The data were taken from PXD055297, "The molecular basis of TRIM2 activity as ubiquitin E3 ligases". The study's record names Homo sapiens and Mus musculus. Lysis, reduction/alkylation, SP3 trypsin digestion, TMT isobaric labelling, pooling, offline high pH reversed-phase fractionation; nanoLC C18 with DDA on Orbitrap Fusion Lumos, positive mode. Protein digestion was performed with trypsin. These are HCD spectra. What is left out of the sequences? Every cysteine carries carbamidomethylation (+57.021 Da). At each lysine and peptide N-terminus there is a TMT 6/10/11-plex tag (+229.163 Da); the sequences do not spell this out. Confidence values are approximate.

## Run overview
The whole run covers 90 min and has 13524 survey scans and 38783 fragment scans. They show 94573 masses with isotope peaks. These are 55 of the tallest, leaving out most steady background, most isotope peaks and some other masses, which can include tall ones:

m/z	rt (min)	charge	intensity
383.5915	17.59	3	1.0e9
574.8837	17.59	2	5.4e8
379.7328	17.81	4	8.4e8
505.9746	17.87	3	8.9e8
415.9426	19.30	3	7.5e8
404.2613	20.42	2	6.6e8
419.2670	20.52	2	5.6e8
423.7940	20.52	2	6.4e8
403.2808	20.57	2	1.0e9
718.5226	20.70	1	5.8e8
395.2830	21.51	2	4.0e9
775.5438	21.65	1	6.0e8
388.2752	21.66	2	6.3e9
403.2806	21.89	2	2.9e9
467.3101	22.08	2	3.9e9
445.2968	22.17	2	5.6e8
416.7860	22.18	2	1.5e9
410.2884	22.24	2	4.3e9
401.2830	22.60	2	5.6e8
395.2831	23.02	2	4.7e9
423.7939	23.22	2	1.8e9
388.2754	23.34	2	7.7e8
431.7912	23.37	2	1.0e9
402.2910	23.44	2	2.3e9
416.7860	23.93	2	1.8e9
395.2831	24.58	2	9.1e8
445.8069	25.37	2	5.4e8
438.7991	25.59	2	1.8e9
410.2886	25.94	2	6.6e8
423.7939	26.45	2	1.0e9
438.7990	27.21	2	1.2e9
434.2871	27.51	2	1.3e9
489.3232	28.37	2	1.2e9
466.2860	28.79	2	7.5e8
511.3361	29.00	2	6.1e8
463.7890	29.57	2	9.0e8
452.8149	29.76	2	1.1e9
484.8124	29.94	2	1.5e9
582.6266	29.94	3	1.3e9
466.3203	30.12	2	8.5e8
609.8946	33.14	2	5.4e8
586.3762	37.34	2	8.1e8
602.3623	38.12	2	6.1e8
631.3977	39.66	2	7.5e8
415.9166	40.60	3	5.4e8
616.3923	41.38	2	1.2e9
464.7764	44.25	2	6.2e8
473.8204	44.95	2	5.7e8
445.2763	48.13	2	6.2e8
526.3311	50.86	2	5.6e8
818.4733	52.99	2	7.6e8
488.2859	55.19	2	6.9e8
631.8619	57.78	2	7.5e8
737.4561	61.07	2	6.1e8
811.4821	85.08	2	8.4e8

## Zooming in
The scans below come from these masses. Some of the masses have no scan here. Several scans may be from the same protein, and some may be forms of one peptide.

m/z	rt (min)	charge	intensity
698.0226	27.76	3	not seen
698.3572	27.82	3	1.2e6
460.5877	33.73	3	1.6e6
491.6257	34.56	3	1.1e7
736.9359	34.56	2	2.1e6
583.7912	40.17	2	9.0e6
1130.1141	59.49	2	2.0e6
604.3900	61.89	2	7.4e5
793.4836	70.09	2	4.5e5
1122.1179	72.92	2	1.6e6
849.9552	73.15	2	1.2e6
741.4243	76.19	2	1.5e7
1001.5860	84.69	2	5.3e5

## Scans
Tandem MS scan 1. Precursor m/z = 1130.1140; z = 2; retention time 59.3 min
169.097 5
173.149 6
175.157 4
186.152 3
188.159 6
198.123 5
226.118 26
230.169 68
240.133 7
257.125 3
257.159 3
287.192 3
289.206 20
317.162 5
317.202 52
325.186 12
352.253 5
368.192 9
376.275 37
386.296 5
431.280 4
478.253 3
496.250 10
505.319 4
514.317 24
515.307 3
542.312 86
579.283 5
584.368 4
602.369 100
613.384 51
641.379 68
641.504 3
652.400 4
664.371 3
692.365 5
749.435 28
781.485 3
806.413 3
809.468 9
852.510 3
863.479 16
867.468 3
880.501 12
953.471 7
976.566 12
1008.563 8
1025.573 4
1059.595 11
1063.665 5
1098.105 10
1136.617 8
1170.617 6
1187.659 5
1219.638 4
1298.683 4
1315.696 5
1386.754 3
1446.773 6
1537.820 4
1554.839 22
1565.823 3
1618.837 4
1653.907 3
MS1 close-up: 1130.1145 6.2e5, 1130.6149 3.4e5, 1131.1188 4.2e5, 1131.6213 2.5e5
Peak labels: 376.275 [y1 +K], 505.319 [y2 +E], 602.369 [y3 +P], 749.435 [y4 +F], 863.479 [y5 +N], 976.566 [y6 +L], 1618.837 [y12], 317.202 [b1 +S], 542.312 [b3 +PQ], 641.379 [b4 +V], 809.468 [b6 +PA], 880.501 [b7 +A], 1008.563 [b8 +Q], 1136.617 [b9 +Q], 1059.595 [y7-CH4SO], 1187.659 [y8-CH4SO], 1386.754 [y10-CH4SO], 1554.839 [y12-CH4SO], 1653.907 [y13-CH4SO], 289.206 [a1], 514.317 [a3], 613.384 [a4], 852.510 [a7], 1098.105 [p-CH4SO^2], 169.097 [int(PA)], 198.123 [int(PQ-CO)], 226.118 [int(PQ)], 240.133 [int(PAA)], 257.125 [int(QQ)], 325.186 [int(PQV)], 368.192 [int(PAAQ)], 496.250 [int(PAAQQ)], 230.169 [intact tag]
Best candidate: SPQVPAAQQM[Oxidation]LNFPEK 0.99

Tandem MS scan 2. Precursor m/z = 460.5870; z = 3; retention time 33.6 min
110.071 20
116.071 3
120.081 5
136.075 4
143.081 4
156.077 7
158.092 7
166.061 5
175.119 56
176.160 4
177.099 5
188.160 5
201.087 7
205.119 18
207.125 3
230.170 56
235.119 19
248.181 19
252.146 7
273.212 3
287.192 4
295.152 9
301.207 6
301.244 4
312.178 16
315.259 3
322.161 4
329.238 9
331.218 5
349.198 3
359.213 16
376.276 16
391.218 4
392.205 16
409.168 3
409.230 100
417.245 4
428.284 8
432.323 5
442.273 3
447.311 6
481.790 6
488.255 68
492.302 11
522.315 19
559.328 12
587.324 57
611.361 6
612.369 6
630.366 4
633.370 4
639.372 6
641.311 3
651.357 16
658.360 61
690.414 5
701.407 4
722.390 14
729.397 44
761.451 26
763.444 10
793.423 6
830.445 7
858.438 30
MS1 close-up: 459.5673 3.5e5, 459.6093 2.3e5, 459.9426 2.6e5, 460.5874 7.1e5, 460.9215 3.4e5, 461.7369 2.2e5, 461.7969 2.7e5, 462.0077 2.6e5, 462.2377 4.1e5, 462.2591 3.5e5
Peak labels: 175.119 [y1 +R], 312.178 [y2 +H], 409.230 [y3 +P], 205.119 [y3^2], 522.315 [y4 +I], 651.357 [y5 +E], 722.390 [y6 +A], 359.213 [b1 +E], 488.255 [b2 +E], 587.324 [b3 +V], 658.360 [b4 +A], 729.397 [b5 +A], 858.438 [b6 +E], 158.092 [y1-NH3], 295.152 [y2-NH3], 391.218 [y3-H2O], 392.205 [y3-NH3], 331.218 [a1], 559.328 [a3], 630.366 [a4], 701.407 [a5], 830.445 [a6], 143.081 [int(AA)], 201.087 [int(AE)], 207.125 [int(PH-CO)], 235.119 [int(PH)], 110.071 [imm. H], 230.170 [intact tag]
Best candidate: EEVAAEIPHR 0.99

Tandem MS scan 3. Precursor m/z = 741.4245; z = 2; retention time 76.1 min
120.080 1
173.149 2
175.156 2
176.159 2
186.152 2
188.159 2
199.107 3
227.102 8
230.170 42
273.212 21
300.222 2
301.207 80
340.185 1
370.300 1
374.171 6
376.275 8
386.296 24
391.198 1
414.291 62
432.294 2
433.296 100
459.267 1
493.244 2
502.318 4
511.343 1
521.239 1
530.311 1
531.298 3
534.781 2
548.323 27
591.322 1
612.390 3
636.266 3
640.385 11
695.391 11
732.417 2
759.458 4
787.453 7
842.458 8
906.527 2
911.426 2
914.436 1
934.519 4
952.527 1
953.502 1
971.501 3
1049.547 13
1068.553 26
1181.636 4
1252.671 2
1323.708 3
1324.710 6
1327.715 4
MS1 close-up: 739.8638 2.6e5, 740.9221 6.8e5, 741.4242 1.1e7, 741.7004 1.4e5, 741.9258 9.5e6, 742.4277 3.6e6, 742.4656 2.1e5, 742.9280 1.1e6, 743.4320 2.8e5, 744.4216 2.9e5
Peak labels: 376.275 [y1 +K], 433.296 [y2 +G], 548.323 [y3 +N[Deamidated]], 695.391 [y4 +F], 842.458 [y5 +F], 971.501 [y6 +E], 1068.553 [y7 +P], 534.781 [y7^2], 1181.636 [y8 +L], 591.322 [y8^2], 301.207 [b1 +A], 414.291 [b2 +L], 511.343 [b3 +P], 640.385 [b4 +E], 787.453 [b5 +F], 934.519 [b6 +F], 1049.547 [b7 +N[Deamidated]], 530.311 [y3-H2O], 531.298 [y3-NH3], 273.212 [a1], 386.296 [a2], 612.390 [a4], 759.458 [a5], 906.527 [a6], 732.417 [p-H2O^2], 199.107 [int(PE-CO)], 227.102 [int(PE)], 340.185 [int(LPE)], 374.171 [int(PEF)], 521.239 [int(PEFF)], 636.266 [int(PEFFN[Deamidated])], 120.080 [imm. F], 230.170 [intact tag]
Best candidate: ALPEFFN[Deamidated]GK 0.99

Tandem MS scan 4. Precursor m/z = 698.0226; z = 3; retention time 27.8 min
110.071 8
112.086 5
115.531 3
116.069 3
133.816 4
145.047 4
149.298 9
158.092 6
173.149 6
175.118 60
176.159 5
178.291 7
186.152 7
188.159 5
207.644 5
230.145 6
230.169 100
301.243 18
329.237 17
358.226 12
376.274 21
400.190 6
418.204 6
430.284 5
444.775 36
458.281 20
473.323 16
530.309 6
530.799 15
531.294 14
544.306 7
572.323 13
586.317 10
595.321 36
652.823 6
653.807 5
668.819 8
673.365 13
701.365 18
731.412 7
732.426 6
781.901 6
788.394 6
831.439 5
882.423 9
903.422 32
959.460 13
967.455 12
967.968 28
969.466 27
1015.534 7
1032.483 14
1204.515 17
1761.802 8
Peak labels: 175.118 [y1 +R], 418.204 [y3 +QD], 531.294 [y4 +I], 444.775 [y5^2 +K], 530.799 [y7^2 +GD], 595.321 [y8^2 +E], 652.823 [y9^2 +D], 882.423 [y13^2], 329.237 [b1 +V], 458.281 [b2 +E], 572.323 [b3 +N], 701.365 [b4 +E], 788.394 [b5 +S], 903.422 [b6 +D], 1204.515 [b9 +EGD], 959.460 [b13^2], 158.092 [y1-NH3], 400.190 [y3-H2O], 586.317 [y8-H2O^2], 301.243 [a1], 430.284 [a2], 530.309 [int(GDK)], 112.086 [imm. R-NH3], 230.169 [intact tag]
Best candidate: VENESDEGDKIQDR 0.99

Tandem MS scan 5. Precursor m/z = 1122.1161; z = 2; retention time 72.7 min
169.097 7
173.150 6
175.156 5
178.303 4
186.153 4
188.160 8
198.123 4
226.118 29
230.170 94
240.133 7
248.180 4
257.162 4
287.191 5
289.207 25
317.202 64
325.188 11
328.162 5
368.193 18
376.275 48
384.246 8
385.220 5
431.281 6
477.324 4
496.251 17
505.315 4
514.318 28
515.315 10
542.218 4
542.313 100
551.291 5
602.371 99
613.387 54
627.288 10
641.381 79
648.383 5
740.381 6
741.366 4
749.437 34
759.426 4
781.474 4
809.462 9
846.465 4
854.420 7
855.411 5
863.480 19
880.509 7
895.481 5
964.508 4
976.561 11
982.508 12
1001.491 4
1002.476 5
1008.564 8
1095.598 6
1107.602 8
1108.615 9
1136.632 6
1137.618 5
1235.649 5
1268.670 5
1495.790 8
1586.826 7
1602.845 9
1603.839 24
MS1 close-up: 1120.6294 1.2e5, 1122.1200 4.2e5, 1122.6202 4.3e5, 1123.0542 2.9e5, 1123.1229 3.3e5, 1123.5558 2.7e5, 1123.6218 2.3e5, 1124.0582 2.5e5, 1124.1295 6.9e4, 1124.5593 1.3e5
Relative to scan 1, the neutral mass is about 16.00 Da lighter. The peaks in common include that scan's b8, b9, y1, y2, y3, y4, y5 and y6. Moved by the same mass: scan 1's y12 to 1602.845.
Peak labels: 376.275 [y1 +K], 505.315 [y2 +E], 602.371 [y3 +P], 749.437 [y4 +F], 863.480 [y5 +N], 976.561 [y6 +L], 1107.602 [y7 +M], 1235.649 [y8 +Q], 1602.845 [y12], 317.202 [b1 +S], 542.313 [b3 +PQ], 641.381 [b4 +V], 809.462 [b6 +PA], 880.509 [b7 +A], 1008.564 [b8 +Q], 1136.632 [b9 +Q], 846.465 [y5-NH3], 289.207 [a1], 514.318 [a3], 613.387 [a4], 781.474 [a6], 169.097 [int(PA)], 198.123 [int(PQ-CO)], 226.118 [int(PQ)], 240.133 [int(PAA)], 325.188 [int(PQV)], 328.162 [int(AQQ)], 368.193 [int(PAAQ)], 496.251 [int(PAAQQ)], 627.288 [int(PAAQQM)], 230.170 [intact tag], 1108.615 [y7 M+1]
Best candidate: SPQVPAAQQMLNFPEK 0.99

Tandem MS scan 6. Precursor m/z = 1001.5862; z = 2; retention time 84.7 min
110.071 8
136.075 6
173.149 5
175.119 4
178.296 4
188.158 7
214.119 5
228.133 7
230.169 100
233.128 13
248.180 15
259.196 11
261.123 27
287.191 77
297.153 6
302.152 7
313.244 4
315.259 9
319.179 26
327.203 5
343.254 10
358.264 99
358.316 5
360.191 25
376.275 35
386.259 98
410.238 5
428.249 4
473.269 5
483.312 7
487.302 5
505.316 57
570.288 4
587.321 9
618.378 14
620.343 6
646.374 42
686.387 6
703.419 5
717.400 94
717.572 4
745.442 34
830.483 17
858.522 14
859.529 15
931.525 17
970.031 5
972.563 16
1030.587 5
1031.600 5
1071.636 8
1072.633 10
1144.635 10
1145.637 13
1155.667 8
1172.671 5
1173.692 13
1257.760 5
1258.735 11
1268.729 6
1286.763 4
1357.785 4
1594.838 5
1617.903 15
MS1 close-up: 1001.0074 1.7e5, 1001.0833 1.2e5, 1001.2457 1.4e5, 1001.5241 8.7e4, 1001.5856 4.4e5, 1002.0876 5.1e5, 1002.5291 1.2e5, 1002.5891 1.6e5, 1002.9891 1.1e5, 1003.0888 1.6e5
Peak labels: 376.275 [y1 +K], 505.316 [y2 +E], 620.343 [y3 +D], 717.400 [y4 +P], 830.483 [y5 +L], 931.525 [y6 +T], 1030.587 [y7 +V], 1144.635 [y8 +N], 287.191 [b1 +G], 386.259 [b2 +V], 483.312 [b3 +P], 646.374 [b4 +Y], 745.442 [b5 +V], 858.522 [b6 +I], 972.563 [b7 +N], 1071.636 [b8 +V], 487.302 [y2-H2O], 1155.667 [b9-NH3], 1268.729 [b10-NH3], 259.196 [a1], 358.264 [a2], 618.378 [a4], 214.119 [int(NV)], 228.133 [int(IN)], 233.128 [int(PY-CO)], 261.123 [int(PY)], 327.203 [int(VIN)], 360.191 [int(VPY)], 428.249 [int(INVT)], 587.321 [int(PYVIN)], 686.387 [int(PYVINV)], 136.075 [imm. Y], 230.169 [intact tag], 859.529 [b6 M+1], 1072.633 [b8 M+1], 1145.637 [y8 M+1]
Best candidate: GVPYVINVTLPDEK 0.99

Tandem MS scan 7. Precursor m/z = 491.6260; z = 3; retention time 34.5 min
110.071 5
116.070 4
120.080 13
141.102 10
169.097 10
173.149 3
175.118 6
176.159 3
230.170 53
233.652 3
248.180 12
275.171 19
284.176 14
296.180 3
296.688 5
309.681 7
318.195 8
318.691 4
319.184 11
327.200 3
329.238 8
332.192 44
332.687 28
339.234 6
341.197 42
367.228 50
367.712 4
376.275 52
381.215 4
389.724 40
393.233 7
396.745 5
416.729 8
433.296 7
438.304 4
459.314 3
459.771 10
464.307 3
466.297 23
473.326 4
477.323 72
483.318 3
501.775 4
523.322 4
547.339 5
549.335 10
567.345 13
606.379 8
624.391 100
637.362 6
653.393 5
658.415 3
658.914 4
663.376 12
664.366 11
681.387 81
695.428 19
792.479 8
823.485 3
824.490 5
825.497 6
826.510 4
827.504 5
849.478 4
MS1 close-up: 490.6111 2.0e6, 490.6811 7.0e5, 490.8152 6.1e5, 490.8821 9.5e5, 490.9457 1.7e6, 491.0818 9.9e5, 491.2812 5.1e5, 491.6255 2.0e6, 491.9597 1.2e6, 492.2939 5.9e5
Peak labels: 376.275 [y1 +K], 477.323 [y2 +T], 624.391 [y3 +F], 695.428 [y4 +A], 792.479 [y5 +P], 396.745 [y5^2], 367.228 [b1 +H], 466.297 [b2 +V], 233.652 [b2^2], 567.345 [b3 +T], 284.176 [b3^2], 681.387 [b4 +N], 341.197 [b4^2], 389.724 [b5^2 +P], 849.478 [b6 +A], 459.314 [y2-H2O], 606.379 [y3-H2O], 549.335 [b3-H2O], 275.171 [b3-H2O^2], 663.376 [b4-H2O], 664.366 [b4-NH3], 332.192 [b4-H2O^2], 332.687 [b4-NH3^2], 416.729 [b6-NH3^2], 339.234 [a1], 438.304 [a2], 653.393 [a4], 141.102 [int(PA-CO)], 169.097 [int(PA)], 110.071 [imm. H], 120.080 [imm. F], 230.170 [intact tag]
Best candidate: HVTNPAFTK 0.99

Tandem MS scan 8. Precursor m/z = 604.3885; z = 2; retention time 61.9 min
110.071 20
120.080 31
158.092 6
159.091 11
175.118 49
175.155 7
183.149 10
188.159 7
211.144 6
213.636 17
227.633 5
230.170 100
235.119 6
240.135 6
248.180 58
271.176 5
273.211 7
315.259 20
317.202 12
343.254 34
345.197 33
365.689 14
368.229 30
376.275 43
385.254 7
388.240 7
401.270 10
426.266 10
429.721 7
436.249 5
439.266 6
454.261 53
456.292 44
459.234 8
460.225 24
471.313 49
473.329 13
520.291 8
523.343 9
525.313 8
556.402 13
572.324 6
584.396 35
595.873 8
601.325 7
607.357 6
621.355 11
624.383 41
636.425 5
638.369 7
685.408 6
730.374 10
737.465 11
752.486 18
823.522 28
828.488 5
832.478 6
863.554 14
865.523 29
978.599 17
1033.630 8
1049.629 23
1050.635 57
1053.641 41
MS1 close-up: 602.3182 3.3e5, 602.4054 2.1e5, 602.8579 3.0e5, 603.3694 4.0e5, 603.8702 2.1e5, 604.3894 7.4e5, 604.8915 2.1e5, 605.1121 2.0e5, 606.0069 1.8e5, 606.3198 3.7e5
Peak labels: 175.118 [y1 +R], 385.254 [y3 +PI], 456.292 [y4 +A], 624.383 [y6 +PA], 737.465 [y7 +I], 865.523 [y8 +Q], 343.254 [b1 +I], 471.313 [b2 +Q], 584.396 [b3 +I], 752.486 [b5 +PA], 823.522 [b6 +A], 158.092 [y1-NH3], 271.176 [y2-NH3], 368.229 [y3-NH3], 439.266 [y4-NH3], 607.357 [y6-NH3], 315.259 [a1], 556.402 [a3], 595.873 [p-NH3^2], 240.135 [int(PAA)], 230.170 [intact tag]
Best candidate: IQIPAAPIR 0.99

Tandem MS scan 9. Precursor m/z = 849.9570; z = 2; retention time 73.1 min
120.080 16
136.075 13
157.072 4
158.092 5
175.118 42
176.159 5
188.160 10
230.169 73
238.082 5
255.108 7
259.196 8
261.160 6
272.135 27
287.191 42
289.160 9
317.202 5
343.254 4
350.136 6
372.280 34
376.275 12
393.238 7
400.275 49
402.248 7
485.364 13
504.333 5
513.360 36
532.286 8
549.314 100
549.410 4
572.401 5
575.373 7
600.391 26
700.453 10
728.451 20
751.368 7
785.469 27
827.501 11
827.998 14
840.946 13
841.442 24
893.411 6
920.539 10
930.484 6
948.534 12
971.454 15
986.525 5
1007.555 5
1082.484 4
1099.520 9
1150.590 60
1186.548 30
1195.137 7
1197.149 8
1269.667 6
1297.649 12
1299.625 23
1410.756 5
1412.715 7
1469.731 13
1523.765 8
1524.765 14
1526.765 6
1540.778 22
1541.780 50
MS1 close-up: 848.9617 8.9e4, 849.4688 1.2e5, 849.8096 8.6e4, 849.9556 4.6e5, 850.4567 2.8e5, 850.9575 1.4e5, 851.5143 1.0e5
Peak labels: 175.118 [y1 +R], 289.160 [y2 +N], 402.248 [y3 +I], 549.314 [y4 +F], 751.368 [y6 +SD], 971.454 [y8 +GY], 1099.520 [y9 +Q], 1186.548 [y10 +S], 1299.625 [y11 +L], 1412.715 [y12 +L], 287.191 [b1 +G], 400.275 [b2 +L], 513.360 [b3 +L], 600.391 [b4 +S], 728.451 [b5 +Q], 785.469 [b6 +G], 948.534 [b7 +Y], 1150.590 [b9 +SD], 1297.649 [b10 +F], 1410.756 [b11 +I], 158.092 [y1-NH3], 272.135 [y2-NH3], 532.286 [y4-NH3], 1082.484 [y9-NH3], 259.196 [a1], 372.280 [a2], 485.364 [a3], 700.453 [a5], 920.539 [a7], 1269.667 [a10], 840.946 [p-H2O^2], 841.442 [p-NH3^2], 261.160 [int(FI)], 350.136 [int(SDF)], 120.080 [imm. F], 136.075 [imm. Y], 230.169 [intact tag]
Best candidate: GLLSQGYSDFINR 0.99

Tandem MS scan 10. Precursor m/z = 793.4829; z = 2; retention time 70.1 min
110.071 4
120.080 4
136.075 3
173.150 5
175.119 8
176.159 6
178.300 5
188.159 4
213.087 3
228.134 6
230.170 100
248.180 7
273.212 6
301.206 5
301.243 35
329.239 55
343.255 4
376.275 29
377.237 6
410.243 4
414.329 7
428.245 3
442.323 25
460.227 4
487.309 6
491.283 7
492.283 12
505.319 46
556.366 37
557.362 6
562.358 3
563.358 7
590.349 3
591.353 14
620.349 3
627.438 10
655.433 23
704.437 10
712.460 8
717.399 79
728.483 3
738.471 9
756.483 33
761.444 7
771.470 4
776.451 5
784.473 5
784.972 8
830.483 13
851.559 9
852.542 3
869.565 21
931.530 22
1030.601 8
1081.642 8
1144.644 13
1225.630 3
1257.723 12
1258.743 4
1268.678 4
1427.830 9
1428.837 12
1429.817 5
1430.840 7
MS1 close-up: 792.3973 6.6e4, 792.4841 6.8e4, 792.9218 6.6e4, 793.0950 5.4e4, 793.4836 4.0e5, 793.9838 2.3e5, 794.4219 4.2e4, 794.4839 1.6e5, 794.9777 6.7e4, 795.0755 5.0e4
Relative to scan 6, this peptide measures about 416.21 Da lighter. The peaks in common include scan 6's y1, y2, y3, y4, y5, y6, y7 and y8. Moved by the same mass: that scan's b5 to 329.239 (b1 here), b6 to 442.323 (b2 here), b7 to 556.366 (b3 here), b8 to 655.433 (b4 here).
Peak labels: 376.275 [y1 +K], 505.319 [y2 +E], 620.349 [y3 +D], 717.399 [y4 +P], 830.483 [y5 +L], 931.530 [y6 +T], 1030.601 [y7 +V], 1144.644 [y8 +N], 1257.723 [y9 +I], 329.239 [b1 +V], 442.323 [b2 +I], 556.366 [b3 +N], 655.433 [b4 +V], 756.483 [b5 +T], 869.565 [b6 +L], 1081.642 [b8 +PD], 487.309 [y2-H2O], 738.471 [b5-H2O], 851.559 [b6-H2O], 852.542 [b6-NH3], 301.243 [a1], 414.329 [a2], 627.438 [a4], 728.483 [a5], 784.473 [p-H2O^2], 784.972 [p-NH3^2], 213.087 [int(PD)], 228.134 [int(IN)], 230.170 [intact tag]
Best candidate: VINVTLPDEK 0.99

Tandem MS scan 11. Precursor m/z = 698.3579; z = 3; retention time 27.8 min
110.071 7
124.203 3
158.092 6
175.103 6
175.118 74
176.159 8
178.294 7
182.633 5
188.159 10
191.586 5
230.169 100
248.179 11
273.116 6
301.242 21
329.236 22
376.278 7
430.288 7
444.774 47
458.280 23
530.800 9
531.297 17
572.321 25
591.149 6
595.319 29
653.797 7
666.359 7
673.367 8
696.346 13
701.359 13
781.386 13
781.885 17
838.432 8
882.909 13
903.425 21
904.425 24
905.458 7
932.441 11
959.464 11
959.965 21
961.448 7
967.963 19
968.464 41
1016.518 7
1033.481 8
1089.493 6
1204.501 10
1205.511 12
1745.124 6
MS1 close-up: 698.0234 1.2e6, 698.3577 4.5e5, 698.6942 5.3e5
Peak labels: 175.118 [y1 +R], 531.297 [y4 +IQD], 444.774 [y5^2 +K], 530.800 [y7^2 +GD], 595.319 [y8^2 +E], 696.346 [y10^2 +SD], 329.236 [b1 +V], 458.280 [b2 +E], 572.321 [b3 +N], 701.359 [b4 +E], 903.425 [b6 +SD], 1089.493 [b8 +EG], 1204.501 [b9 +D], 781.386 [b10^2 +K], 959.464 [b13^2 +IQD], 158.092 [y1-NH3], 273.116 [y2-NH3], 301.242 [a1], 430.288 [a2], 673.367 [a4], 230.169 [intact tag], 781.885 [b10^2 M+1], 904.425 [b6 M+1], 959.965 [b13^2 M+1], 1205.511 [b9 M+1]
Best candidate: VENESDEGDKIQDR with an M+1 precursor 0.99

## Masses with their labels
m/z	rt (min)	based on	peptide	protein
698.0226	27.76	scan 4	VENESDEGDKIQDR	Smarcc1
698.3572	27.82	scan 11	VENESDEGDKIQDR with an M+1 precursor	Smarcc1
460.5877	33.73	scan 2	EEVAAEIPHR	Extl3
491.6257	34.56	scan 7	HVTNPAFTK	Smarcc1
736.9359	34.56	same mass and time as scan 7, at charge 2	HVTNPAFTK	Smarcc1
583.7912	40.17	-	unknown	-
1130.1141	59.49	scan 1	SPQVPAAQQM[Oxidation]LNFPEK	Smarcc1
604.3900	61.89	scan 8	IQIPAAPIR	Extl3
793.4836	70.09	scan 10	VINVTLPDEK	Ddx1
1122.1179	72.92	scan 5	SPQVPAAQQMLNFPEK	Smarcc1
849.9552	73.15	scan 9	GLLSQGYSDFINR	Ddx1
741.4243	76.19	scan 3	ALPEFFN[Deamidated]GK	Smarcc1 (or a close relative)
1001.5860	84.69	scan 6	GVPYVINVTLPDEK	Ddx1

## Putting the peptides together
- Scans 1, 3, 4, 5, 7 and 11: 4 peptides of SWI/SNF complex subunit SMARCC1 (Smarcc1, P97496). These scans cover residues 94-102, 469-477, 572-587 and 796-809 of its 1104 residues. 1 of the peptides could also come from a close relative.
- Scans 2 and 8: 2 peptides of Exostosin-like 3 (Extl3, Q9WVL6). These scans cover residues 537-555 of its 918 residues.
- Scans 6, 9 and 10: 3 peptides of ATP-dependent RNA helicase DDX1 (Ddx1, Q91VR5). These scans cover residues 374-386 and 583-596 of its 740 residues.